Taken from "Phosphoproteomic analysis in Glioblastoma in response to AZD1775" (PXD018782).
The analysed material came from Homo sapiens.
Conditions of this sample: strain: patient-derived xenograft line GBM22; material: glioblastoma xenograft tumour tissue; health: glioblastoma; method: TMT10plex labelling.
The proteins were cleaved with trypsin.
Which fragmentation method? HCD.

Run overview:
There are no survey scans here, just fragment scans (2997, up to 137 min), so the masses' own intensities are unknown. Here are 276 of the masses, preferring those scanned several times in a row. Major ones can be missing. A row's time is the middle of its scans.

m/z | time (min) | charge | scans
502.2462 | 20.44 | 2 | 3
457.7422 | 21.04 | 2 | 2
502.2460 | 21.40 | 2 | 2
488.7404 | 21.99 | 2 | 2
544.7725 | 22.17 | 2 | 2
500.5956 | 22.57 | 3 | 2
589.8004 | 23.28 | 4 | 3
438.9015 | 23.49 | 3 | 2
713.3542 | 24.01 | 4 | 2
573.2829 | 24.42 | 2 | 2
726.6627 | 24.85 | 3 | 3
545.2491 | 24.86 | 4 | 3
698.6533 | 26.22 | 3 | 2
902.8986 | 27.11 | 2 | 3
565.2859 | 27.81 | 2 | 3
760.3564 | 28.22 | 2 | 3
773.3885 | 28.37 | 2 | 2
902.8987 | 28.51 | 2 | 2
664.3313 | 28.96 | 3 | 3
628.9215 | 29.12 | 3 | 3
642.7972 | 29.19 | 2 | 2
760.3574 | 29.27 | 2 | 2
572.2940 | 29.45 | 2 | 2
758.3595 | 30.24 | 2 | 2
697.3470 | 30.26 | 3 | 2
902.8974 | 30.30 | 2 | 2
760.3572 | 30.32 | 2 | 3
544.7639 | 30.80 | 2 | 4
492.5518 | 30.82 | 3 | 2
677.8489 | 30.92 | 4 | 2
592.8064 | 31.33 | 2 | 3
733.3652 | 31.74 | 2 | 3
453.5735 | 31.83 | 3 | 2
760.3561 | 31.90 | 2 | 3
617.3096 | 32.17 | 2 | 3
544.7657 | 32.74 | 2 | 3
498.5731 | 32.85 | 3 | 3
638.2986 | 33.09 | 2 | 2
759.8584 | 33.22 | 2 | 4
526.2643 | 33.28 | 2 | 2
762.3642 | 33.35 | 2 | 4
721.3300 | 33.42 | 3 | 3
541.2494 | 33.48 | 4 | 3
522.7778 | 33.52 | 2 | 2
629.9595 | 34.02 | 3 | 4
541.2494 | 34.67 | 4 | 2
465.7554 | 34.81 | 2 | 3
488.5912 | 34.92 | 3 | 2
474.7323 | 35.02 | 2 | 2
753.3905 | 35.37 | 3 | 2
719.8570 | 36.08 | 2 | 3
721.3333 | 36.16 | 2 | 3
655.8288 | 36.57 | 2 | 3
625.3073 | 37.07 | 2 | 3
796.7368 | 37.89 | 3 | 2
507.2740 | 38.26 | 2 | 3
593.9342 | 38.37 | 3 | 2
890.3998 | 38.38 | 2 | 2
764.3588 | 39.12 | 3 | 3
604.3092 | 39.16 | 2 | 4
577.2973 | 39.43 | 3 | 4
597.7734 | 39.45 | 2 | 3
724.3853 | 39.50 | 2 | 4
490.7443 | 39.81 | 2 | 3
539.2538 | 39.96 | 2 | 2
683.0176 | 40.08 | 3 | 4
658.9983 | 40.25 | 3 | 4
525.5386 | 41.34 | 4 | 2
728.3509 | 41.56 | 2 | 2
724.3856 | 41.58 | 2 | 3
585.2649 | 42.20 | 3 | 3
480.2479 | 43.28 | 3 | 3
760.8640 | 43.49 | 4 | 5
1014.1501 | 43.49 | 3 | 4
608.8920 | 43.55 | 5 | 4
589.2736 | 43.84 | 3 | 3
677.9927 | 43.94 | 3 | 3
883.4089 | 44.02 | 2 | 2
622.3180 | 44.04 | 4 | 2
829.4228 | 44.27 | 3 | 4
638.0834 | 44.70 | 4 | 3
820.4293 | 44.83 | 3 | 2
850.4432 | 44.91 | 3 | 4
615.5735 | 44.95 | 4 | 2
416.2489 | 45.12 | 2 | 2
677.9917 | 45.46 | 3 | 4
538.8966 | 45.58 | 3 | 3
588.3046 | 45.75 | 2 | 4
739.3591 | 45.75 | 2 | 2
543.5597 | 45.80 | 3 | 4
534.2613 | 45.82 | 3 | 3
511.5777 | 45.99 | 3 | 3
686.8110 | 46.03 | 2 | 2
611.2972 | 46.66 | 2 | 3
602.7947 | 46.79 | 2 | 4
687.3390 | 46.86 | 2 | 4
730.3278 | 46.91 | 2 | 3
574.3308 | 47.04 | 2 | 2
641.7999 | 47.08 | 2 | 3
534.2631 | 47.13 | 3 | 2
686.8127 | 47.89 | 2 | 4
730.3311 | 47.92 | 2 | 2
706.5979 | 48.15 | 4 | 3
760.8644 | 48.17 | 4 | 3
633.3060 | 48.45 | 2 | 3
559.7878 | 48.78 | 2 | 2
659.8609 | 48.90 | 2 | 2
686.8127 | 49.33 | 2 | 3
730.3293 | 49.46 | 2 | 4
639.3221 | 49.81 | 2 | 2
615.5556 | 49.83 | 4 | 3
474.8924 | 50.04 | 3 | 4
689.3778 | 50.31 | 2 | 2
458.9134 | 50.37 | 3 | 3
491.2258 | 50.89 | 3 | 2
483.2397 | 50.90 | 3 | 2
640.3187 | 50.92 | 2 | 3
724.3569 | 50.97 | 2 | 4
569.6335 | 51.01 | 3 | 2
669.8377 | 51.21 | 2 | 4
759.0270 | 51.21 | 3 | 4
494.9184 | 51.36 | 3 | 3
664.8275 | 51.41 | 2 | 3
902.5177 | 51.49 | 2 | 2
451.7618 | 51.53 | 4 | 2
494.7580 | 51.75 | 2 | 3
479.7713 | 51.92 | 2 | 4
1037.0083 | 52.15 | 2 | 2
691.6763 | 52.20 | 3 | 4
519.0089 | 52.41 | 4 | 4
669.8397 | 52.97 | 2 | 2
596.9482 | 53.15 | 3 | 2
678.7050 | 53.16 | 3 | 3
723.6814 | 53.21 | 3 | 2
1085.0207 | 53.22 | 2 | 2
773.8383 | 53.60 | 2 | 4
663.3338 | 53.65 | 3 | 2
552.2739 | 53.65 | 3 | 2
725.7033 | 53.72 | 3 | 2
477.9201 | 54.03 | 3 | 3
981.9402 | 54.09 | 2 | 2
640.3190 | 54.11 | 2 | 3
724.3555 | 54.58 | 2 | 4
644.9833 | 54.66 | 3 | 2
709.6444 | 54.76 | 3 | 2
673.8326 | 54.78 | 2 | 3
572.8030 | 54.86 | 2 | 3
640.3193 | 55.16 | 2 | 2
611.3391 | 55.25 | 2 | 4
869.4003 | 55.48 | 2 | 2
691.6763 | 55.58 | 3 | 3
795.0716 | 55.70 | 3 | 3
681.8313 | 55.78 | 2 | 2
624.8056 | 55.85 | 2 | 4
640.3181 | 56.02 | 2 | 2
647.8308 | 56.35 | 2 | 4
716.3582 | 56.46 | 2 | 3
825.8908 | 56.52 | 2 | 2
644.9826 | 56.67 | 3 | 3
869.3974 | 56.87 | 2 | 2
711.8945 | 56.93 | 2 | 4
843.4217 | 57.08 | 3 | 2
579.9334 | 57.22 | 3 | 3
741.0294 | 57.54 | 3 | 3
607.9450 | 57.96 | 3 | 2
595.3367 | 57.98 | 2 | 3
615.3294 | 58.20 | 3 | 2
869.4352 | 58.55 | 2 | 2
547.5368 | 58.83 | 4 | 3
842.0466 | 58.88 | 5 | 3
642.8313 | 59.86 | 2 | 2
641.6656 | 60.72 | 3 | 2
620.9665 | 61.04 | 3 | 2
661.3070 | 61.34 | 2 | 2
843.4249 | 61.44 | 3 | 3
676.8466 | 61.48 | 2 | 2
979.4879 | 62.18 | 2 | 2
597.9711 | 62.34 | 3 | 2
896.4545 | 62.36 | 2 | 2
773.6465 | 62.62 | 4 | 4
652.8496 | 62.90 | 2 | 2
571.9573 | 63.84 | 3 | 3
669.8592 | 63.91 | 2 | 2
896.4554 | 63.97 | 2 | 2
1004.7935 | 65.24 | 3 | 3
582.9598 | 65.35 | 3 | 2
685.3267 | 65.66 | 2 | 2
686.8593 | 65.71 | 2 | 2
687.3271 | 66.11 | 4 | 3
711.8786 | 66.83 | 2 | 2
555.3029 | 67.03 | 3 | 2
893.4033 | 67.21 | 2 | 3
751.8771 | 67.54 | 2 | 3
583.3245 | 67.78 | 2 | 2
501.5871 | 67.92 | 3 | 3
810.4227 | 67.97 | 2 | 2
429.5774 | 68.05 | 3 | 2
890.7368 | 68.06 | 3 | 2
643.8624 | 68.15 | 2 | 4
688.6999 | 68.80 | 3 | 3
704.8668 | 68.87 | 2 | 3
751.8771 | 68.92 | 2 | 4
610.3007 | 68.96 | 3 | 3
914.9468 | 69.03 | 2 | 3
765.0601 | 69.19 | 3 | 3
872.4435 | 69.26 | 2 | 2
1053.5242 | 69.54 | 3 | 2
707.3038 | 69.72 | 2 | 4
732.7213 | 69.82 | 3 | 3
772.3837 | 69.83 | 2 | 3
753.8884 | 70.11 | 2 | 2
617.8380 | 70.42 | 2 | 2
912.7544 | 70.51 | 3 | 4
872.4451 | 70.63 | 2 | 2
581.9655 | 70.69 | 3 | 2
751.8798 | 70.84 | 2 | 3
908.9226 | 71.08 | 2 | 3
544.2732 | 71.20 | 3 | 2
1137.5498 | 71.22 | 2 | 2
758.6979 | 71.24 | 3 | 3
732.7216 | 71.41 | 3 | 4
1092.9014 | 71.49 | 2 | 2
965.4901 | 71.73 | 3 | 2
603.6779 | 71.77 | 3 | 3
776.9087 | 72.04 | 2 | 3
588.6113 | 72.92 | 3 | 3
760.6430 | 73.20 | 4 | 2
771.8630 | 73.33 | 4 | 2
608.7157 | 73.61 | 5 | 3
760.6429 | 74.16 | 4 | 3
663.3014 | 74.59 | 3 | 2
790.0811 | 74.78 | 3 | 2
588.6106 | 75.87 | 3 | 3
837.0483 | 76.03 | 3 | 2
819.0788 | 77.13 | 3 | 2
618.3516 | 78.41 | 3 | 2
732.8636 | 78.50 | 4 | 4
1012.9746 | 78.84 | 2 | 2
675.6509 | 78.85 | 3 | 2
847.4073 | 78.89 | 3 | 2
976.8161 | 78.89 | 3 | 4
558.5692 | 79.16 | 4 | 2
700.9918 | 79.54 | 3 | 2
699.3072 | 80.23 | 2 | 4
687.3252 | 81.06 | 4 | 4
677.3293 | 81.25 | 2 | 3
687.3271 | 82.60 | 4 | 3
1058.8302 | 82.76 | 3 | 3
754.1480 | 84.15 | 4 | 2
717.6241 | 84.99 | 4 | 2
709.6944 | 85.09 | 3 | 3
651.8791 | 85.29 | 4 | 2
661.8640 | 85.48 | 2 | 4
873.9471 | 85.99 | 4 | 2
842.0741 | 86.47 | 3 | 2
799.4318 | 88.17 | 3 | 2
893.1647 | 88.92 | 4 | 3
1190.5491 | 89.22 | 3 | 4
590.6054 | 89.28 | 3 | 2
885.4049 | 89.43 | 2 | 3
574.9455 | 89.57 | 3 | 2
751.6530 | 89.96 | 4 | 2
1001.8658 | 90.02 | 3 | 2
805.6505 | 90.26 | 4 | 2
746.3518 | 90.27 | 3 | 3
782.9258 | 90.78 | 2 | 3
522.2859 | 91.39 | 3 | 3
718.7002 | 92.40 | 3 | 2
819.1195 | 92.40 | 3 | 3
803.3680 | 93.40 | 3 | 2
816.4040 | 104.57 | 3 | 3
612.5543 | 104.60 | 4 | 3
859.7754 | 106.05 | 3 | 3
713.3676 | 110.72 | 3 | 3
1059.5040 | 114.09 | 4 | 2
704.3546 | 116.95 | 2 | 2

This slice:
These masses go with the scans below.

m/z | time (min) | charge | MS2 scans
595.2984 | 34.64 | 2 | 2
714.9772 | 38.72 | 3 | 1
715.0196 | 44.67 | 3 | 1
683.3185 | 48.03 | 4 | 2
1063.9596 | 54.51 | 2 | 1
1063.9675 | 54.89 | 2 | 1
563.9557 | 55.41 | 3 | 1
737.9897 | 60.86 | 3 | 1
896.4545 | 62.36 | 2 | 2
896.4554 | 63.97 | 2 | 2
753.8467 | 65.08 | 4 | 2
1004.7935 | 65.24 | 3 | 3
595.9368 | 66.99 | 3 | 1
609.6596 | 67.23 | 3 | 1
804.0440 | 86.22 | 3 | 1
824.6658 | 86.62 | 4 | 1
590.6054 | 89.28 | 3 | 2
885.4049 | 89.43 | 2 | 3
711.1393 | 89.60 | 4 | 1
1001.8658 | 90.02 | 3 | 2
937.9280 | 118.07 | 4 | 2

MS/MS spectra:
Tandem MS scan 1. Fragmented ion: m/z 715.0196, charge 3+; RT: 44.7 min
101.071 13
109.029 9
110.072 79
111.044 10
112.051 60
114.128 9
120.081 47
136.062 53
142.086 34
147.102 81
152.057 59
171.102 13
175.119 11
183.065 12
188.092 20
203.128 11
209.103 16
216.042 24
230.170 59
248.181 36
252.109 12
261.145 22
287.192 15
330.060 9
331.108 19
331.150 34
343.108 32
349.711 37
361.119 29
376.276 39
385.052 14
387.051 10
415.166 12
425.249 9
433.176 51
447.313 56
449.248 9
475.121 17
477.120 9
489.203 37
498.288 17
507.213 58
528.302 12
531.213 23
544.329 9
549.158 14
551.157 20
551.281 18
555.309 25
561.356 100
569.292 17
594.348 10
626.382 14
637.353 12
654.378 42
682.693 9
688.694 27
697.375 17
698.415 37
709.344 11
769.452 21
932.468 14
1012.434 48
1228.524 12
Sequence: [TMT6plex]-GPNGVY[Phospho]DFSQAHNAK[TMT6plex]
Confidence: 95%
Also possible: none in contention
Fragment assignments: 561.36 = y3 | 110.07 = H immonium | 230.17 = tag ion | 447.31 = y2 | 1012.43 = b7 | 120.08 = F immonium | 654.38 = b5 | 376.28 = y1 | 698.42 = y4 | 349.71 = y4 2+ | 555.31 = b4 | 216.04 = Y(ph) immonium | 769.45 = y5 | 498.29 = b3 | 287.19 = b1 | 626.38 = a5 | 101.07 = Q immonium | 1228.52 = b9-H2O | 637.35 = b5-NH3 | 709.34 = prec-NH3 3+ | 544.33 = y3-NH3

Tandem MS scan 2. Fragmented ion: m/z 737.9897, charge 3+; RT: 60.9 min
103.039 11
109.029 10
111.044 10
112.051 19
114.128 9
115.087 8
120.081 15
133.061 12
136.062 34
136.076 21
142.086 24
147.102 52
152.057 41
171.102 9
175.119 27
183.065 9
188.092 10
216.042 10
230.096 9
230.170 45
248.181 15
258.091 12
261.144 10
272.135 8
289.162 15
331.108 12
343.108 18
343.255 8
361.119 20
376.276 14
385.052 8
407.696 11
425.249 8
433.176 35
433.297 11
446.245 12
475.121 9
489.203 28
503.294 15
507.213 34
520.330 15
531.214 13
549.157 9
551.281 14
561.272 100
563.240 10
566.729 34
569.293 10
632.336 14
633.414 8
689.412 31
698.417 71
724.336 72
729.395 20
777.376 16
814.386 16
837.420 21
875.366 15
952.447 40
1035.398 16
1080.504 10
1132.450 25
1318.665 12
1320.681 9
Sequence: [TMT6plex]-TDDYLDQPC[Carbamidomethyl]Y[Phospho]ETINR
Confidence: 99%
Also possible: none in contention
Fragment assignments: 561.27 = b3 | 724.34 = b4 | 230.17 = tag ion | 952.45 = b6 | 566.73 = y8 2+ | 175.12 = y1 | 1132.45 = y8 | 136.08 = Y immonium | 837.42 = b5 | 1035.40 = y7 | 503.29 = y4 | 289.16 = y2 | 875.37 = y6 | 632.34 = y5 | 446.25 = b2 | 216.04 = Y(ph) immonium | 1080.50 = b7 | 272.14 = y2-NH3

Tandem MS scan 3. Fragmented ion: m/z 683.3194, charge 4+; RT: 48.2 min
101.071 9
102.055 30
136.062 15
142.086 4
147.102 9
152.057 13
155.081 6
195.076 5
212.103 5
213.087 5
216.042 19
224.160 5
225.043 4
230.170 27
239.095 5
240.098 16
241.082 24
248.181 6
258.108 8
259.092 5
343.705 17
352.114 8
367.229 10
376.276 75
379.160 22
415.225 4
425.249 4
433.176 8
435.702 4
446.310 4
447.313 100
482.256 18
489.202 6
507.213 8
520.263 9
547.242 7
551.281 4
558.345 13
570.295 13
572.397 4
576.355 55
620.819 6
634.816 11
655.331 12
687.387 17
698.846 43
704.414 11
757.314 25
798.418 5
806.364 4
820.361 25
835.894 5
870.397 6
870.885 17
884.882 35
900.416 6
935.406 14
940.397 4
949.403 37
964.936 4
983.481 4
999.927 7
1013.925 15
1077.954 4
Sequence: [TMT6plex]-HDC[Carbamidomethyl]DLLREQY[Phospho]EEEQEAK[TMT6plex]
Confidence: 99%
Also possible: none in contention
Fragment assignments: 447.31 = y2 | 376.28 = y1 | 576.36 = y3 | 698.85 = b9 2+ | 949.40 = b12 2+ | 884.88 = b11 2+ | 102.06 = E immonium | 230.17 = tag ion | 820.36 = b10 2+ | 757.31 = b4 | 241.08 = EE-H2O internal | 379.16 = b4 2+ | 216.04 = Y(ph) immonium | 482.26 = b2 | 343.71 = y4-H2O 2+ | 687.39 = y4-NH3 | 240.10 = EQ-H2O internal | 1013.93 = b13 2+ | 558.35 = y3-H2O | 570.30 = b7 2+ | 634.82 = b8 2+ | 704.41 = y4 | 367.23 = b1 | 101.07 = Q immonium | 258.11 = EQ internal | 547.24 = b10 3+ | 870.40 = b5 | 259.09 = EE internal | 224.16 = y2 2+ | 435.70 = b5 2+ | 983.48 = b6 | 940.40 = b12-H2O 2+ | 1077.95 = b14 2+

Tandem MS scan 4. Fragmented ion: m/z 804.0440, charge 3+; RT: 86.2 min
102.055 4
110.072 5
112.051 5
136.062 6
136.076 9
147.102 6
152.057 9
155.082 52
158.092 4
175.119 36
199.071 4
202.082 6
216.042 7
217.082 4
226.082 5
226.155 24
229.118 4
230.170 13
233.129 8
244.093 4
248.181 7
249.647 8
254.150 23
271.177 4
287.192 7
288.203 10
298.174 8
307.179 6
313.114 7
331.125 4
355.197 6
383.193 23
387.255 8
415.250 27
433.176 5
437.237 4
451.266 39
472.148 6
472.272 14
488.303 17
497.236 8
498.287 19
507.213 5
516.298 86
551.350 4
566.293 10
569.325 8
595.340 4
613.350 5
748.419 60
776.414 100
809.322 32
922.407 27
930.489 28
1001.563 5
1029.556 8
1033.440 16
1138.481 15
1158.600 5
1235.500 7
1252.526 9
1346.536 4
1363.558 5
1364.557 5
Sequence: [TMT6plex]-GQTPYPGVENSEIY[Phospho]DYLR
Confidence: 99%
Also possible: none in contention
Fragment assignments: 776.41 = b5 | 516.30 = b3 | 748.42 = a5 | 155.08 = PG internal | 451.27 = y3 | 175.12 = y1 | 809.32 = y5 | 930.49 = b7 | 415.25 = b2 | 922.41 = y6 | 254.15 = PGV internal | 383.19 = PGVE internal | 498.29 = b3-H2O | 488.30 = a3 | 1033.44 = y7-H2O | 1138.48 = y8 | 230.17 = tag ion | 288.20 = y2 | 566.29 = y4 | 136.08 = Y immonium | 1252.53 = y9 | 1029.56 = b8 | 497.24 = PGVEN internal | 387.26 = a2 | 287.19 = b1 | 1235.50 = y9-NH3 | 216.04 = Y(ph) immonium | 313.11 = ENS-H2O internal | 472.15 = IY[Phospho]D internal | 202.08 = NS internal | 226.08 = EN-H2O internal | 1364.56 = y10-H2O isotope | 1001.56 = a8 | 1363.56 = y10-H2O | 613.35 = b4 | 1158.60 = b9 | 595.34 = b4-H2O | 229.12 = VE internal | 102.06 = E immonium | 217.08 = SE internal | 271.18 = y2-NH3 | 199.07 = SE-H2O internal | 331.13 = ENS internal | 158.09 = y1-NH3 | 244.09 = EN internal

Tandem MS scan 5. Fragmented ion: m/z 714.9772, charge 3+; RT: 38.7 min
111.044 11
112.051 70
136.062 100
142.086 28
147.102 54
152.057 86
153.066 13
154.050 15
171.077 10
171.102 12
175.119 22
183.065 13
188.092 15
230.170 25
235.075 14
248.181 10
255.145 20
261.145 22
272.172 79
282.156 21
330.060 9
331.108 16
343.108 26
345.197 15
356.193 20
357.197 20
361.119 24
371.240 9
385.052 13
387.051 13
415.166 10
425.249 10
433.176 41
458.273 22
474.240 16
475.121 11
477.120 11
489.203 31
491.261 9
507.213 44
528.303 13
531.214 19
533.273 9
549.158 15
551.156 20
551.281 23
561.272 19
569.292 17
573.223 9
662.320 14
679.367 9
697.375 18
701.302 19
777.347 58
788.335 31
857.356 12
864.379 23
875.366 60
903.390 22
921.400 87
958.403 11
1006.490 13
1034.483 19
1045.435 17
Sequence: [TMT6plex]-DESTDSGLSM[Oxidation]SSY[Phospho]SVPR
Confidence: 99%
Also possible: none in contention
Fragment assignments: 921.40 = b7 | 272.17 = y2 | 875.37 = y7 | 777.35 = b5 | 788.34 = y6 | 230.17 = tag ion | 864.38 = b6 | 175.12 = y1 | 458.27 = y4 | 903.39 = b7-H2O | 255.15 = y2-NH3 | 1034.48 = b8 | 561.27 = b3 | 701.30 = y5 | 1045.44 = y9-CH4SO | 474.24 = b2 | 345.20 = b1 | 662.32 = b4 | 1006.49 = a8 | 857.36 = y7-H2O | 958.40 = y8-CH4SO | 533.27 = a3 | 371.24 = y3

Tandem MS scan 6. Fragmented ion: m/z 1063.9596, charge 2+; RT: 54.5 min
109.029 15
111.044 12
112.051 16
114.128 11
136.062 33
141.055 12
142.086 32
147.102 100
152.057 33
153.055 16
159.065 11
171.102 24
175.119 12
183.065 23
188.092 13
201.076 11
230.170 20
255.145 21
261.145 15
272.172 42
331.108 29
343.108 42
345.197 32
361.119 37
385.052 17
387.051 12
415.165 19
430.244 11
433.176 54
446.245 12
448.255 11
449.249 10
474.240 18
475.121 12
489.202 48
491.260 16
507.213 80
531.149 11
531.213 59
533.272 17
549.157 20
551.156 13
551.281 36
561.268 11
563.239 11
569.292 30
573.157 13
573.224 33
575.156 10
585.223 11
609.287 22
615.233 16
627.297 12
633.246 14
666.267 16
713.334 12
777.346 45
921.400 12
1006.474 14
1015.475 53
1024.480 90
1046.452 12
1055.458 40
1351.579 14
Relative to scan 5, this peptide measures about 16.01 Da lighter. Recurring here: scan 5's b1, b2, b3, b5, b7, y1 and y2.
Sequence: [TMT6plex]-DESTDSGLSMSSY[Phospho]SVPR
Confidence: 65%
Also possible: [TMT6plex]-DESTDSGLS[Phospho]MSSYSVPR, 10%
Fragment assignments (best match): 777.35 = b5 | 272.17 = y2 | 345.20 = b1 | 255.15 = y2-NH3 | 230.17 = tag ion | 474.24 = b2 | 533.27 = a3 | 446.25 = a2 | 175.12 = y1 | 921.40 = b7 | 561.27 = b3

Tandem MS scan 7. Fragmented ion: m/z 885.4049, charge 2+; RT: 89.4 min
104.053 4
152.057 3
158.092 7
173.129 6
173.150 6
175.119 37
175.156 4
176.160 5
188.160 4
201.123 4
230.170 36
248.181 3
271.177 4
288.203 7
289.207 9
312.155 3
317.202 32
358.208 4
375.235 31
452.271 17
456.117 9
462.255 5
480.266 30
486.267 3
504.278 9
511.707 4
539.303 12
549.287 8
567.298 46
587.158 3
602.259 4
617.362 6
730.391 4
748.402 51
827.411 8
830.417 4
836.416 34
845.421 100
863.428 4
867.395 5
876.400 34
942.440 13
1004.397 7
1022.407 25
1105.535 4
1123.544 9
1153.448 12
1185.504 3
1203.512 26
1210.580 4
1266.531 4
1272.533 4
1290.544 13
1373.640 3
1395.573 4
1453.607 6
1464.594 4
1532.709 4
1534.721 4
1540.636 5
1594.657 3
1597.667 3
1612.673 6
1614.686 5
Sequence: [TMT6plex]-SYSPY[Phospho]DMLESIR
Confidence: 99%
Also possible: none in contention
Fragment assignments: 845.42 = y7-H2O | 748.40 = y6 | 567.30 = b3 | 175.12 = y1 | 230.17 = tag ion | 876.40 = prec-H2O 2+ | 836.42 = prec-H3PO4 2+ | 317.20 = b1 | 375.24 = y3 | 480.27 = b2 | 1203.51 = y9 | 1022.41 = b6 | 452.27 = a2 | 1290.54 = y10 | 539.30 = a3 | 1153.45 = b7 | 289.21 = a1 | 456.12 = PY[Phospho]D internal | 504.28 = y4 | 549.29 = b3-H2O | 288.20 = y2 | 1004.40 = b6-H2O | 158.09 = y1-NH3 | 173.13 = SI-CO internal | 1453.61 = y11 | 617.36 = y5 | 462.26 = b2-H2O | 358.21 = y3-NH3 | 104.05 = M immonium | 271.18 = y2-NH3 | 1395.57 = b9 | 863.43 = y7 | 730.39 = y6-H2O | 1272.53 = y10-H2O | 201.12 = SI internal | 1266.53 = b8 | 602.26 = y9 2+ | 1464.59 = b10-H2O | 587.16 = PY[Phospho]DM internal | 1185.50 = y9-H2O | 486.27 = y4-H2O

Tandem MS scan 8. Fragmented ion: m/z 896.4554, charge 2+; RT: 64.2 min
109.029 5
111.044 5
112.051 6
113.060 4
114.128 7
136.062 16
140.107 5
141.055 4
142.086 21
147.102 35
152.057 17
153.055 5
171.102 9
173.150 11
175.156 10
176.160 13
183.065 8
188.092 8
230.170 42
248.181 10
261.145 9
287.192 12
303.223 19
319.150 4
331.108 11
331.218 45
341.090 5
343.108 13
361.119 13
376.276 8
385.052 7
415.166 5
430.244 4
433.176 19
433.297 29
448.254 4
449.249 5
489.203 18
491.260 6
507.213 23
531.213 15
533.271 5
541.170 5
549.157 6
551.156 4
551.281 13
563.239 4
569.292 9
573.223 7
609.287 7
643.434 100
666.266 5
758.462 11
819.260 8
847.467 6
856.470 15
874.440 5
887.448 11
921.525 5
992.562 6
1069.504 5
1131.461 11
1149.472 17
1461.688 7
Sequence: [TMT6plex]-TPY[Phospho]EAYDPIGK[TMT6plex]
Confidence: 99%
Also possible: none in contention
Fragment assignments: 643.43 = y4 | 331.22 = b1 | 230.17 = tag ion | 433.30 = y2 | 303.22 = a1 | 1149.47 = b7 | 887.45 = prec-H2O 2+ | 758.46 = y5 | 1131.46 = b7-H2O | 376.28 = y1 | 819.26 = PY[Phospho]EAYD internal | 1461.69 = y10 | 847.47 = prec-H3PO4 2+ | 992.56 = y7 | 541.17 = PY[Phospho]EA internal | 921.53 = y6

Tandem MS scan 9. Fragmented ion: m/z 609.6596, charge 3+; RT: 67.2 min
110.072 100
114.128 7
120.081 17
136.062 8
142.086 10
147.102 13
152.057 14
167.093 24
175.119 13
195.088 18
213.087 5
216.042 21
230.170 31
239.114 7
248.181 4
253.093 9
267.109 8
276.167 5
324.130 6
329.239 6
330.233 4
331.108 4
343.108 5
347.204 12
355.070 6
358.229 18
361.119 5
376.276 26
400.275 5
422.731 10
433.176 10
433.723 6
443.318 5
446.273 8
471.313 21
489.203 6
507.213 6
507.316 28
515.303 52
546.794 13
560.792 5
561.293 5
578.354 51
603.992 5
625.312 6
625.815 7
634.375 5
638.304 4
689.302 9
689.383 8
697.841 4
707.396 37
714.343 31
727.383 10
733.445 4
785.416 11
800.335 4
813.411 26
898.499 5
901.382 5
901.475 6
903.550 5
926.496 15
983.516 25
Sequence: [TMT6plex]-QLY[Phospho]VLGHEAMK[TMT6plex]
Confidence: 99%
Also possible: none in contention
Fragment assignments: 110.07 = H immonium | 578.35 = y3 | 707.40 = y4 | 230.17 = tag ion | 714.34 = b3 | 507.32 = y2 | 813.41 = b4 | 376.28 = y1 | 983.52 = b6 | 167.09 = GH-CO internal | 471.31 = b2 | 216.04 = Y(ph) immonium | 195.09 = GH internal | 358.23 = b1 | 926.50 = b5 | 785.42 = a4 | 422.73 = y5 2+ | 267.11 = HE internal | 689.38 = y4-H2O | 239.11 = HE-CO internal | 625.82 = b8 2+ isotope | 625.31 = b8 2+ | 901.48 = y6 | 324.13 = GHE internal | 561.29 = b7 2+ isotope | 343.11 = Y[Phospho]V internal | 560.79 = b7 2+ | 443.32 = a2 | 898.50 = a5 | 330.23 = a1

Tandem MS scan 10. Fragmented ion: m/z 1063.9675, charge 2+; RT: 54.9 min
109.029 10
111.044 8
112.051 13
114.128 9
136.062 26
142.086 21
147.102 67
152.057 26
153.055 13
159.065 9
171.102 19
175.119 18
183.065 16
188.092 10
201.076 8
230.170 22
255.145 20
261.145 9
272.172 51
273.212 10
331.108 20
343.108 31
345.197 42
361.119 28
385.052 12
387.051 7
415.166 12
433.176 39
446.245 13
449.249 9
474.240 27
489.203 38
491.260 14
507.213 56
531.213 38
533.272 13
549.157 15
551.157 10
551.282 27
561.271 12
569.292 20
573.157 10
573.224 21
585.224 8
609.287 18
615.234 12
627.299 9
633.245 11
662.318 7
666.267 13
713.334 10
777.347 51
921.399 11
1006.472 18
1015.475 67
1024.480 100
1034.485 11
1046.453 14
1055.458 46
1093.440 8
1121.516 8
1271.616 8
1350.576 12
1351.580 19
Relative to scan 5, this peptide measures about 15.99 Da lighter. The peaks in common include that scan's b2, b3, b4, b5, b7, b8, y1 and y2.
Sequence: [TMT6plex]-DESTDSGLSMSSY[Phospho]SVPR
Confidence: 95%
Also possible: none in contention
Fragment assignments: 777.35 = b5 | 272.17 = y2 | 345.20 = b1 | 474.24 = b2 | 230.17 = tag ion | 255.15 = y2-NH3 | 1351.58 = y12 isotope | 175.12 = y1 | 533.27 = a3 | 446.25 = a2 | 1350.58 = y12 | 561.27 = b3 | 1034.49 = b8 | 921.40 = b7 | 1121.52 = b9 | 1093.44 = y9 | 662.32 = b4

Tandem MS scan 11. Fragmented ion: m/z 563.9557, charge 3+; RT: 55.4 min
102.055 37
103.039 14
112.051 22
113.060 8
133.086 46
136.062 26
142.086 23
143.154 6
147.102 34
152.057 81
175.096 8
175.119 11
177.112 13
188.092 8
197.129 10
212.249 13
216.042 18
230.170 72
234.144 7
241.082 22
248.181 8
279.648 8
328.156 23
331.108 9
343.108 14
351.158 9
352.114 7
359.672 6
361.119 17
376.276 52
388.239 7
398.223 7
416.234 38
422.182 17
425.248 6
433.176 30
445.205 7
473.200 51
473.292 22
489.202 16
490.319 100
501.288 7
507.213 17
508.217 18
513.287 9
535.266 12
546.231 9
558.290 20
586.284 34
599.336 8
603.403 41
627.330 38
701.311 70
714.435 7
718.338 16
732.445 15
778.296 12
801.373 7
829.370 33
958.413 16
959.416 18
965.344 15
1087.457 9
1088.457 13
Sequence: [TMT6plex]-Y[Phospho]IDQEELNK[TMT6plex]
Confidence: 99%
Also possible: none in contention
Fragment assignments: 490.32 = y2 | 230.17 = tag ion | 701.31 = b3 | 376.28 = y1 | 473.20 = b1 | 603.40 = y3 | 102.06 = E immonium | 586.28 = b2 | 829.37 = b4 | 473.29 = y2-NH3 | 216.04 = Y(ph) immonium | 959.42 = b5 isotope | 958.41 = b5 | 732.45 = y4 | 1087.46 = b6 | 801.37 = a4 | 714.44 = y4-H2O | 445.21 = a1

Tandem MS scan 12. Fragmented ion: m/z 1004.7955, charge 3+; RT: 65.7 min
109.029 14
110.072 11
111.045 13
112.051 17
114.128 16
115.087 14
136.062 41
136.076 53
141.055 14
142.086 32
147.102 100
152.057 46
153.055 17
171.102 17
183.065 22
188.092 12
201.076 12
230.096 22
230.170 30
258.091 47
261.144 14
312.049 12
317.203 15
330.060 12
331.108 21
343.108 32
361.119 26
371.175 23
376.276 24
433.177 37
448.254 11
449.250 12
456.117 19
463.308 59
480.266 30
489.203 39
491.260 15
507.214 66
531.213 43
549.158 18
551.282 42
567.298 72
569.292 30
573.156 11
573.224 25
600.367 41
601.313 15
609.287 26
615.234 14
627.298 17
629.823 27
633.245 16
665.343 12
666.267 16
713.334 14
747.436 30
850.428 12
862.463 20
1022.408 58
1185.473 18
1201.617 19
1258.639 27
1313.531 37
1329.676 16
Sequence: [TMT6plex]-SYSPY[Phospho]DYQPC[Carbamidomethyl]LAGPNQDFHSK[TMT6plex]
Confidence: 99%
Also possible: none in contention
Fragment assignments: 567.30 = b3 | 463.31 = y2 | 1022.41 = b6 | 136.08 = Y immonium | 600.37 = y3 | 1313.53 = b8 | 747.44 = y4 | 230.17 = tag ion | 480.27 = b2 | 1258.64 = y9 | 629.82 = y9 2+ | 376.28 = y1 | 371.18 = PC[Carbamidomethyl]L internal | 862.46 = y5 | 456.12 = PY[Phospho]D internal | 1201.62 = y8 | 1185.47 = b7 | 1329.68 = y10 | 601.31 = y8 2+ | 317.20 = b1 | 850.43 = y13 2+ | 665.34 = y10 2+ | 110.07 = H immonium

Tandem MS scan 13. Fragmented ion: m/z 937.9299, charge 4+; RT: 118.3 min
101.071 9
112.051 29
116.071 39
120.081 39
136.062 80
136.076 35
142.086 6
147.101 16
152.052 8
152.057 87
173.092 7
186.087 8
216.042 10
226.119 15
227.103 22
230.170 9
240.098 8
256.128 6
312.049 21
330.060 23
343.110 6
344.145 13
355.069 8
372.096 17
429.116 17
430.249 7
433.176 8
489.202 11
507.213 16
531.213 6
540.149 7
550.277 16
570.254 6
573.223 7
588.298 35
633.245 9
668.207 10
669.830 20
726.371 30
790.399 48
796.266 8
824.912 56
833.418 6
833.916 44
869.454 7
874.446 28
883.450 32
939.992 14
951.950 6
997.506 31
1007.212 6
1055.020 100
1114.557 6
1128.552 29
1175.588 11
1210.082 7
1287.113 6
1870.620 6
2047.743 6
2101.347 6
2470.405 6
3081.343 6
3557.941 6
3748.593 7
Sequence: [TMT6plex]-AEERPTFDYLQSVLDDFYTATEGQY[Phospho]QQQP
Confidence: 80%
Also possible: [TMT6plex]-AEERPTFDYLQSVLDDFY[Phospho]TATEGQYQQQP, 10%
Fragment assignments (best match): 1055.02 = b16 2+ | 824.91 = b12-H2O 2+ | 790.40 = b11 2+ | 833.92 = b12 2+ | 116.07 = y1 | 120.08 = F immonium | 136.08 = Y immonium | 588.30 = b8 2+ | 883.45 = b13 2+ | 997.51 = b15 2+ | 726.37 = b10 2+ | 1128.55 = b17 2+ | 874.45 = b13-H2O 2+ | 227.10 = y2-NH3 | 669.83 = b9 2+ | 429.12 = GQY[Phospho] internal | 372.10 = QY[Phospho] internal | 226.12 = y2-H2O | 939.99 = b14 2+ | 344.15 = LDD internal | 1175.59 = b8 | 216.04 = Y(ph) immonium | 101.07 = Q immonium | 230.17 = tag ion | 186.09 = GQ internal | 1210.08 = b18 2+ | 173.09 = TA internal | 430.25 = b2 | 1287.11 = b20-H2O 2+

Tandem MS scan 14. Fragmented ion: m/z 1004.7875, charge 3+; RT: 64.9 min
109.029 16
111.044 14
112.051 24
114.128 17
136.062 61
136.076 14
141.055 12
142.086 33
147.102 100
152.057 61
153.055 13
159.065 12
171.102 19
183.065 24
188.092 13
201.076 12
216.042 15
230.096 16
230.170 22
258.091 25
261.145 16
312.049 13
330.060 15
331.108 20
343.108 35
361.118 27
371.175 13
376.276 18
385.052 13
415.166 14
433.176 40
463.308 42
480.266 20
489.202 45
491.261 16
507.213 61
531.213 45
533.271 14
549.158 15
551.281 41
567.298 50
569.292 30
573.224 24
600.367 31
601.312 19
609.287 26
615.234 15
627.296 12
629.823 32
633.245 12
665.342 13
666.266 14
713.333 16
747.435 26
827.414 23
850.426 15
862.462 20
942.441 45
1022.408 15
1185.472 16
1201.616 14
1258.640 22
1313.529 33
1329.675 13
The same precursor as scan 12. A modification may sit on another residue here, which would move the fragments between the two sites. The peaks in common include that scan's y5, y8, y8 2+, y9, y9 2+, y10, y10 2+ and y13 2+.
Sequence: [TMT6plex]-SYSPYDY[Phospho]QPC[Carbamidomethyl]LAGPNQDFHSK[TMT6plex]
Confidence: 85%
Also possible: none in contention
Fragment assignments: 567.30 = b3 | 942.44 = b6 | 463.31 = y2 | 1313.53 = b8 | 629.82 = y9 2+ | 600.37 = y3 | 747.44 = y4 | 827.41 = b5 | 1258.64 = y9 | 230.17 = tag ion | 862.46 = y5 | 480.27 = b2 | 601.31 = y8 2+ | 376.28 = y1 | 1185.47 = b7 | 850.43 = y13 2+ | 216.04 = Y(ph) immonium | 1201.62 = y8 | 136.08 = Y immonium | 665.34 = y10 2+ | 371.18 = PC[Carbamidomethyl]L internal | 1329.68 = y10

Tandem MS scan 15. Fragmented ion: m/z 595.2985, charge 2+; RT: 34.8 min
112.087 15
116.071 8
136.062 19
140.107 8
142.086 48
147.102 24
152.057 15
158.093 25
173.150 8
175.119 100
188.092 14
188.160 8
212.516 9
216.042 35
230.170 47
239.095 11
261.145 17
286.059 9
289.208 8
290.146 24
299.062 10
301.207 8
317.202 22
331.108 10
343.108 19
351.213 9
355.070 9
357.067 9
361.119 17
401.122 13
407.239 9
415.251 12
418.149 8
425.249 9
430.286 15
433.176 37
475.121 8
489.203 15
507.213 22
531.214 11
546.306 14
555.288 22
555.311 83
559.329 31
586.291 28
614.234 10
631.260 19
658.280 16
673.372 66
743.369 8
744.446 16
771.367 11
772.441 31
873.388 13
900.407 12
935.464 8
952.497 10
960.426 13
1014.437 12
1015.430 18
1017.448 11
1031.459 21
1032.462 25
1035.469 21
Sequence: [TMT6plex]-SLENVY[Phospho]R
Confidence: 99%
Also possible: none in contention
Fragment assignments: 175.12 = y1 | 673.37 = b4 | 230.17 = tag ion | 216.04 = Y(ph) immonium | 772.44 = b5 | 559.33 = b3 | 586.29 = prec-H2O 2+ | 158.09 = y1-NH3 | 317.20 = b1 | 631.26 = y4 | 744.45 = a5 | 112.09 = R-NH3 immonium | 430.29 = b2 | 546.31 = prec-H3PO4 2+ | 401.12 = y2-NH3 | 873.39 = y6 | 614.23 = y4-NH3 | 289.21 = a1 | 418.15 = y2

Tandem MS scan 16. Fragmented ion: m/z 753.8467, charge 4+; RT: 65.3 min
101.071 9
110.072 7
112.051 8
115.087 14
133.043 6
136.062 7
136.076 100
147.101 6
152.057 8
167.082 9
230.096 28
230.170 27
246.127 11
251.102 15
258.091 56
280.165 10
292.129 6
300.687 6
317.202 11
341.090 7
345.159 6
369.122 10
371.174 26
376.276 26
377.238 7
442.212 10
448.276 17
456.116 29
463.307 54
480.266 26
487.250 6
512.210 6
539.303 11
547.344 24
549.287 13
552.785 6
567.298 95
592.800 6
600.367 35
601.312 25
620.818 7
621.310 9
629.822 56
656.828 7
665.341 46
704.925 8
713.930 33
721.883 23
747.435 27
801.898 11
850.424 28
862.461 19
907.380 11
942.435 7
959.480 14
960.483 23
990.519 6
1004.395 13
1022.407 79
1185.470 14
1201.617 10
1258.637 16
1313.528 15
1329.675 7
Same neutral mass as scan 12, in a different charge state and at about the same time. Recurring here: that scan's y5, y8, y8 2+, y9, y9 2+, y10, y10 2+ and y13 2+.
Sequence: [TMT6plex]-SYSPY[Phospho]DYQPC[Carbamidomethyl]LAGPNQDFHSK[TMT6plex]
Confidence: 98%
Also possible: none in contention
Fragment assignments: 136.08 = Y immonium | 567.30 = b3 | 1022.41 = b6 | 258.09 = PC[Carbamidomethyl] internal | 629.82 = y9 2+ | 463.31 = y2 | 665.34 = y10 2+ | 600.37 = y3 | 456.12 = PY[Phospho]D internal | 230.10 = PC[Carbamidomethyl]-CO internal | 850.42 = y13 2+ | 747.44 = y4 | 230.17 = tag ion | 371.17 = PC[Carbamidomethyl]L internal | 480.27 = b2 | 376.28 = y1 | 601.31 = y8 2+ | 721.88 = y11 2+ | 862.46 = y5 | 1258.64 = y9 | 1313.53 = b8 | 251.10 = YS internal | 1185.47 = b7 | 549.29 = b3-H2O | 1004.40 = b6-H2O | 801.90 = y12 2+ | 539.30 = a3 | 317.20 = b1 | 907.38 = b5 | 1201.62 = y8 | 442.21 = PC[Carbamidomethyl]LA internal | 621.31 = y9-NH3 2+ | 101.07 = Q immonium | 656.83 = y10-NH3 2+ | 1329.68 = y10 | 620.82 = y9-H2O 2+ | 341.09 = PY[Phospho] internal | 110.07 = H immonium | 300.69 = y3 2+ | 133.04 = C(cam) immonium | 990.52 = y6 | 487.25 = y6-NH3 2+ | 552.79 = y7 2+ | 592.80 = y8-NH3 2+ | 292.13 = YQ internal | 345.16 = C[Carbamidomethyl]LA internal

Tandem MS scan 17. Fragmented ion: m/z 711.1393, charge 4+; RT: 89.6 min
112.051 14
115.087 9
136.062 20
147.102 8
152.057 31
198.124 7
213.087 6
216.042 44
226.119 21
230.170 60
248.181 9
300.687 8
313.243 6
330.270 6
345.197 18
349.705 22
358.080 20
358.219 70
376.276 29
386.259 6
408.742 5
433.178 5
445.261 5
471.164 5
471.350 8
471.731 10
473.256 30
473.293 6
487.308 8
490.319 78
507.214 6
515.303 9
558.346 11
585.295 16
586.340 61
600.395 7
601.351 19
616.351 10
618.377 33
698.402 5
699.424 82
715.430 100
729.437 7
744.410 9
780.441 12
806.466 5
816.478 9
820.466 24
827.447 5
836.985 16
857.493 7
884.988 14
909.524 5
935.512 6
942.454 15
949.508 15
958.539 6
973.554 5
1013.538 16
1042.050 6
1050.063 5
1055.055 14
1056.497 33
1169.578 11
Sequence: [TMT6plex]-DQLIY[Phospho]NLLK[TMT6plex]EEQTPQNK[TMT6plex]
Confidence: 99%
Also possible: none in contention
Fragment assignments: 715.43 = y4 | 699.42 = b4 | 490.32 = y2 | 358.22 = y4 2+ | 586.34 = b3 | 230.17 = tag ion | 216.04 = Y(ph) immonium | 1056.50 = b6 | 618.38 = y3 | 473.26 = b2 | 376.28 = y1 | 820.47 = b9 2+ | 349.71 = y4-NH3 2+ | 226.12 = PQ internal | 358.08 = Y[Phospho]N internal | 601.35 = y3-NH3 | 345.20 = b1 | 1013.54 = b12 2+ | 836.99 = y10 2+ | 942.45 = b5 | 949.51 = b11 2+ | 1055.06 = b13-H2O 2+ | 884.99 = b10 2+ | 780.44 = y9 2+ | 558.35 = a3 | 1169.58 = b7 | 616.35 = K[TMT6plex]EE internal | 744.41 = K[TMT6plex]EEQ internal | 816.48 = y5 | 487.31 = K[TMT6plex]E internal | 471.35 = LK[TMT6plex] internal | 729.44 = LK[TMT6plex]EE internal | 600.40 = LK[TMT6plex]E internal | 198.12 = PQ-CO internal | 473.29 = y2-NH3 | 698.40 = y4-NH3 | 408.74 = y5 2+ | 445.26 = a2 | 471.16 = IY[Phospho]N internal

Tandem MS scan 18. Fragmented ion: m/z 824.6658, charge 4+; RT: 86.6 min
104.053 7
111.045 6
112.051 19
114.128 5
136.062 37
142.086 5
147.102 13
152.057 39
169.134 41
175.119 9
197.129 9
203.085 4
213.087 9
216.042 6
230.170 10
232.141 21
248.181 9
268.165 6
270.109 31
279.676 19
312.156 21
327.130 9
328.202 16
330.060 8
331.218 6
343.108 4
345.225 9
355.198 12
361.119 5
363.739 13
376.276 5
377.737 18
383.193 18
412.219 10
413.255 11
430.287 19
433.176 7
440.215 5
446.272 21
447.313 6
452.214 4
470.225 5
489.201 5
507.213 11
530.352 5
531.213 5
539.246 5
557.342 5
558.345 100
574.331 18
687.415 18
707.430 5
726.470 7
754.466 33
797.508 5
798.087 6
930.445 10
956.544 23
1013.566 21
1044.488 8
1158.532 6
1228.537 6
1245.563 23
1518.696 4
Sequence: [TMT6plex]-TVQPVAMGPDGLPVDASSVSNNY[Phospho]IQTLGR
Confidence: 99%
Also possible: none in contention
Fragment assignments: 558.35 = b3 | 169.13 = PV-CO internal | 754.47 = b5 | 270.11 = GPD internal | 956.54 = b7 | 1245.56 = y10 | 1013.57 = b8 | 312.16 = PVD internal | 232.14 = y2 | 446.27 = y4 | 430.29 = b2 | 383.19 = PDGL internal | 687.42 = y6 | 574.33 = y5 | 930.45 = y7 | 230.17 = tag ion | 345.23 = y3 | 213.09 = PD internal | 197.13 = PV internal | 175.12 = y1 | 327.13 = GPDG internal | 1044.49 = y8 | 104.05 = M immonium | 726.47 = a5 | 268.17 = PVA internal | 1158.53 = y9 | 216.04 = Y(ph) immonium | 1228.54 = y10-NH3 | 331.22 = b1 | 530.35 = a3 | 470.23 = PVDAS internal | 203.09 = AM internal | 1518.70 = y13

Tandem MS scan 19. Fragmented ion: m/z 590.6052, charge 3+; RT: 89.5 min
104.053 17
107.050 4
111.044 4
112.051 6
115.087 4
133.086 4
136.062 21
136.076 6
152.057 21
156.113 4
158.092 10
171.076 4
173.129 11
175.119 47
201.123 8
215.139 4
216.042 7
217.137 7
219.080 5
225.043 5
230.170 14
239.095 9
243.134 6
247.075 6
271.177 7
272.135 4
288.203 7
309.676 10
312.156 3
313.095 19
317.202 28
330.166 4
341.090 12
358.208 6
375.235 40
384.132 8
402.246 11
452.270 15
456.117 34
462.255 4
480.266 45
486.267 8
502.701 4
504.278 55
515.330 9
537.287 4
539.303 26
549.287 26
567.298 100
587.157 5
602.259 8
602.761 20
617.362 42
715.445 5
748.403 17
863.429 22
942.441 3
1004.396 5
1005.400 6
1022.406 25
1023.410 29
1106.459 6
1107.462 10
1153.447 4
Same neutral mass as scan 7, at another charge and at about the same time. The peaks in common include that scan's y1, y2, y3, y4, y5, y6, y7 and y9 2+.
Sequence: [TMT6plex]-SYSPY[Phospho]DMLESIR
Confidence: 99%
Also possible: none in contention
Fragment assignments: 567.30 = b3 | 504.28 = y4 | 175.12 = y1 | 480.27 = b2 | 617.36 = y5 | 375.24 = y3 | 456.12 = PY[Phospho]D internal | 1023.41 = b6 isotope | 317.20 = b1 | 549.29 = b3-H2O | 539.30 = a3 | 1022.41 = b6 | 863.43 = y7 | 313.10 = PY[Phospho]-CO internal | 104.05 = M immonium | 748.40 = y6 | 452.27 = a2 | 230.17 = tag ion | 341.09 = PY[Phospho] internal | 173.13 = SI-CO internal | 158.09 = y1-NH3 | 486.27 = y4-H2O | 201.12 = SI internal | 602.26 = y9 2+ | 216.04 = Y(ph) immonium | 288.20 = y2 | 271.18 = y2-NH3 | 136.08 = Y immonium | 358.21 = y3-NH3 | 1005.40 = b6-H2O isotope | 247.08 = DM internal | 1106.46 = y8 | 243.13 = LE internal | 1004.40 = b6-H2O | 219.08 = DM-CO internal | 587.16 = PY[Phospho]DM internal | 462.26 = b2-H2O | 1153.45 = b7 | 215.14 = LE-CO internal | 330.17 = LES internal | 312.16 = LES-H2O internal

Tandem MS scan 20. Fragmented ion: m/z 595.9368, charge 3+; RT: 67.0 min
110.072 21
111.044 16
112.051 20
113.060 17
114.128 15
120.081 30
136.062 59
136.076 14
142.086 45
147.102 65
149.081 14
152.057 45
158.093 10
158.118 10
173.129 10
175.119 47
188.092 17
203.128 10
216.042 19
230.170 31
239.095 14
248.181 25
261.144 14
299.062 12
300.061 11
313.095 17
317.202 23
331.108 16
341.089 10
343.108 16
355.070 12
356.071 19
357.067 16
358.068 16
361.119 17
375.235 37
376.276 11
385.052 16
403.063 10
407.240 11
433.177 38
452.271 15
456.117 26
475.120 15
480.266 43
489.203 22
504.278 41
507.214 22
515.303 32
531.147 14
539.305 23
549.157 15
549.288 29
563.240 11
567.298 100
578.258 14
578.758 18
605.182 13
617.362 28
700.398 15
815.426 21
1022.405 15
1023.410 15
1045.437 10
Relative to scan 7, the neutral mass is about 15.99 Da heavier. Recurring here: scan 7's b1, b2, b3, b6, y1, y3, y4 and y5.
Sequence: [TMT6plex]-SYSPY[Phospho]DM[Oxidation]LESIR
Confidence: 99%
Also possible: none in contention
Fragment assignments: 567.30 = b3 | 175.12 = y1 | 480.27 = b2 | 504.28 = y4 | 375.24 = y3 | 230.17 = tag ion | 549.29 = b3-H2O | 617.36 = y5 | 456.12 = PY[Phospho]D internal | 317.20 = b1 | 539.31 = a3 | 815.43 = y7-CH4SO | 216.04 = Y(ph) immonium | 1023.41 = b6 isotope | 452.27 = a2 | 700.40 = y6-CH4SO | 1022.41 = b6 | 136.08 = Y immonium | 158.09 = y1-NH3

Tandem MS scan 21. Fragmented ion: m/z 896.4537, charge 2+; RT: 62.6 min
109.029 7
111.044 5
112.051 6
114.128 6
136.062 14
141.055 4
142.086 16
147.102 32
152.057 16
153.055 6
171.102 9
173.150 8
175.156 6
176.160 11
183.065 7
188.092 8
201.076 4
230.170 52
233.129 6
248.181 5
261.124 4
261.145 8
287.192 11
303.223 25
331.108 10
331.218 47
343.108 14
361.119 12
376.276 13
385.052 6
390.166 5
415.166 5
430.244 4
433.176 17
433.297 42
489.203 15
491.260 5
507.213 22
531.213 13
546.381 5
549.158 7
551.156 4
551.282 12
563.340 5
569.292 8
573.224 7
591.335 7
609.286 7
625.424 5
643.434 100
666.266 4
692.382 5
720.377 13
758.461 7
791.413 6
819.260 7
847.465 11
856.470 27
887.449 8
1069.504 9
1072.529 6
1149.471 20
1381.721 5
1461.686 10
The same precursor as scan 8, but 2 min earlier. A modification may sit on another residue here, which would move the fragments between the two sites. The peaks in common include scan 8's b1, b7, y1, y2, y4, y5 and y10.
Sequence: [TMT6plex]-TPYEAY[Phospho]DPIGK[TMT6plex]
Confidence: 99%
Also possible: none in contention
Fragment assignments: 643.43 = y4 | 230.17 = tag ion | 331.22 = b1 | 433.30 = y2 | 303.22 = a1 | 1149.47 = b7 | 720.38 = b4 | 376.28 = y1 | 847.47 = prec-H3PO4 2+ | 1461.69 = y10 | 887.45 = prec-H2O 2+ | 819.26 = PYEAY[Phospho]D internal | 591.34 = b3 | 758.46 = y5 | 1072.53 = y7 | 791.41 = b5 | 390.17 = PYE internal | 692.38 = a4 | 546.38 = y3 | 563.34 = a3 | 625.42 = y4-H2O

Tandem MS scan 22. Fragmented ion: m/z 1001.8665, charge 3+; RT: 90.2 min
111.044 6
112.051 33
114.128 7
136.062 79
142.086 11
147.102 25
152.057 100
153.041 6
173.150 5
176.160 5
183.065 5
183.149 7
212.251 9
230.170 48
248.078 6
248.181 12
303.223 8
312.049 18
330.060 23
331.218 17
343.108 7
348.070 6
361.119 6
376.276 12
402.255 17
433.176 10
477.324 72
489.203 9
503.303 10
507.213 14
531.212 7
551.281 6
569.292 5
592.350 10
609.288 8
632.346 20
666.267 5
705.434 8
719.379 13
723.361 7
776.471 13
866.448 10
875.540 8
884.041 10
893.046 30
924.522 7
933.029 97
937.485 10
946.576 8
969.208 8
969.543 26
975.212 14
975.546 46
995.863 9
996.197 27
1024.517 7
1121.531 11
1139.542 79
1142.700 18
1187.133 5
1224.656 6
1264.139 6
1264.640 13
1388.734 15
Sequence: [TMT6plex]-TATESFASDPILY[Phospho]RPVAVALDTK[TMT6plex]
Confidence: 99%
Also possible: none in contention
Fragment assignments: 933.03 = y14 2+ | 1139.54 = b9 | 477.32 = y2 | 230.17 = tag ion | 996.20 = prec-NH3 3+ | 969.54 = prec-H3PO4 3+ isotope | 632.35 = b4 | 1142.70 = y9 | 402.26 = b2 | 331.22 = b1 | 719.38 = b5 | 776.47 = y5 | 1264.64 = b21 2+ isotope | 376.28 = y1 | 1121.53 = b9-H2O | 866.45 = b6 | 937.49 = b7 | 592.35 = y3 | 503.30 = b3 | 995.86 = prec-H2O 3+ | 969.21 = prec-H3PO4 3+ | 705.43 = y4 | 875.54 = y6 | 946.58 = y7 | 303.22 = a1 | 1024.52 = b8 | 924.52 = y14-NH3 2+ | 723.36 = PILY[Phospho]R internal | 1264.14 = b21 2+

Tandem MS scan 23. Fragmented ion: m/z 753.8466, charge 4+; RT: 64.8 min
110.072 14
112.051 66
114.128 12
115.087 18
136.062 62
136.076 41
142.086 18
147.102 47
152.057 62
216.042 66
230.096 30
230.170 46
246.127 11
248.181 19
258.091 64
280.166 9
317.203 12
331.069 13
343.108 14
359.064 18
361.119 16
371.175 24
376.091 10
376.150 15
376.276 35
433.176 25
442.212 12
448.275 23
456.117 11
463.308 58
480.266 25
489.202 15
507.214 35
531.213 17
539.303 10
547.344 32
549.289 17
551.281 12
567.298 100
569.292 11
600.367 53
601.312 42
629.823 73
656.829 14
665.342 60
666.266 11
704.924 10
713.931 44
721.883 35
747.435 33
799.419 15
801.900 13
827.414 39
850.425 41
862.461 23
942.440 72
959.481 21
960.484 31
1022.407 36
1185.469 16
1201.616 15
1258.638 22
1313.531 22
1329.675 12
Same precursor as scan 16 and at about the same time. A modification may sit on another residue here, which would move the fragments between the two sites. The peaks in common include scan 16's y8 2+, y9, y9 2+, y10, y10 2+, y11 2+, y12 2+ and y13 2+.
Sequence: [TMT6plex]-SYSPYDY[Phospho]QPC[Carbamidomethyl]LAGPNQDFHSK[TMT6plex]
Confidence: 85%
Also possible: [TMT6plex]-SYSPY[Phospho]DYQPC[Carbamidomethyl]LAGPNQDFHSK[TMT6plex], 10%
Fragment assignments (best match): 567.30 = b3 | 629.82 = y9 2+ | 942.44 = b6 | 216.04 = Y(ph) immonium | 258.09 = PC[Carbamidomethyl] internal | 665.34 = y10 2+ | 463.31 = y2 | 600.37 = y3 | 230.17 = tag ion | 601.31 = y8 2+ | 850.43 = y13 2+ | 136.08 = Y immonium | 827.41 = b5 | 721.88 = y11 2+ | 376.28 = y1 | 747.44 = y4 | 230.10 = PC[Carbamidomethyl]-CO internal | 480.27 = b2 | 371.18 = PC[Carbamidomethyl]L internal | 862.46 = y5 | 1258.64 = y9 | 1313.53 = b8 | 359.06 = DY[Phospho] internal | 549.29 = b3-H2O | 1185.47 = b7 | 1201.62 = y8 | 376.15 = PYD internal | 799.42 = a5 | 656.83 = y10-NH3 2+ | 110.07 = H immonium | 331.07 = DY[Phospho]-CO internal | 801.90 = y12 2+ | 442.21 = PC[Carbamidomethyl]LA internal | 317.20 = b1 | 1329.68 = y10 | 539.30 = a3

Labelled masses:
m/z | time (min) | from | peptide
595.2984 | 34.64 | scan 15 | [TMT6plex]-SLENVY[Phospho]R
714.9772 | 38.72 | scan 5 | [TMT6plex]-DESTDSGLSM[Oxidation]SSY[Phospho]SVPR
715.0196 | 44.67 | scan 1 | [TMT6plex]-GPNGVY[Phospho]DFSQAHNAK[TMT6plex]
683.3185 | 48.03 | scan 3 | [TMT6plex]-HDC[Carbamidomethyl]DLLREQY[Phospho]EEEQEAK[TMT6plex]
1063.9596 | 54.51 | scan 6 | [TMT6plex]-DESTDSGLSMSSY[Phospho]SVPR (uncertain)
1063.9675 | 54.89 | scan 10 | [TMT6plex]-DESTDSGLSMSSY[Phospho]SVPR
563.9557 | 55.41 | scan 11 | [TMT6plex]-Y[Phospho]IDQEELNK[TMT6plex]
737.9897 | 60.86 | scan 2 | [TMT6plex]-TDDYLDQPC[Carbamidomethyl]Y[Phospho]ETINR
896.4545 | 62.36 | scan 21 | [TMT6plex]-TPYEAY[Phospho]DPIGK[TMT6plex]
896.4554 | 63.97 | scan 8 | [TMT6plex]-TPY[Phospho]EAYDPIGK[TMT6plex]
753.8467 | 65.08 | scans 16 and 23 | [TMT6plex]-SYSPY[Phospho]DYQPC[Carbamidomethyl]LAGPNQDFHSK[TMT6plex]
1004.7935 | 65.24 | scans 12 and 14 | [TMT6plex]-SYSPY[Phospho]DYQPC[Carbamidomethyl]LAGPNQDFHSK[TMT6plex]
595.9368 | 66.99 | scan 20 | [TMT6plex]-SYSPY[Phospho]DM[Oxidation]LESIR
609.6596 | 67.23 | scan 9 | [TMT6plex]-QLY[Phospho]VLGHEAMK[TMT6plex]
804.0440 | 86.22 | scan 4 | [TMT6plex]-GQTPYPGVENSEIY[Phospho]DYLR
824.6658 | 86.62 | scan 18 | [TMT6plex]-TVQPVAMGPDGLPVDASSVSNNY[Phospho]IQTLGR
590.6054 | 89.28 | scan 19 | [TMT6plex]-SYSPY[Phospho]DMLESIR
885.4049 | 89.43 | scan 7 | [TMT6plex]-SYSPY[Phospho]DMLESIR
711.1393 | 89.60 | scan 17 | [TMT6plex]-DQLIY[Phospho]NLLK[TMT6plex]EEQTPQNK[TMT6plex]
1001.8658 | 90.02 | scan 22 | [TMT6plex]-TATESFASDPILY[Phospho]RPVAVALDTK[TMT6plex]
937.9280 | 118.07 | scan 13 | [TMT6plex]-AEERPTFDYLQSVLDDFYTATEGQY[Phospho]QQQP (site uncertain)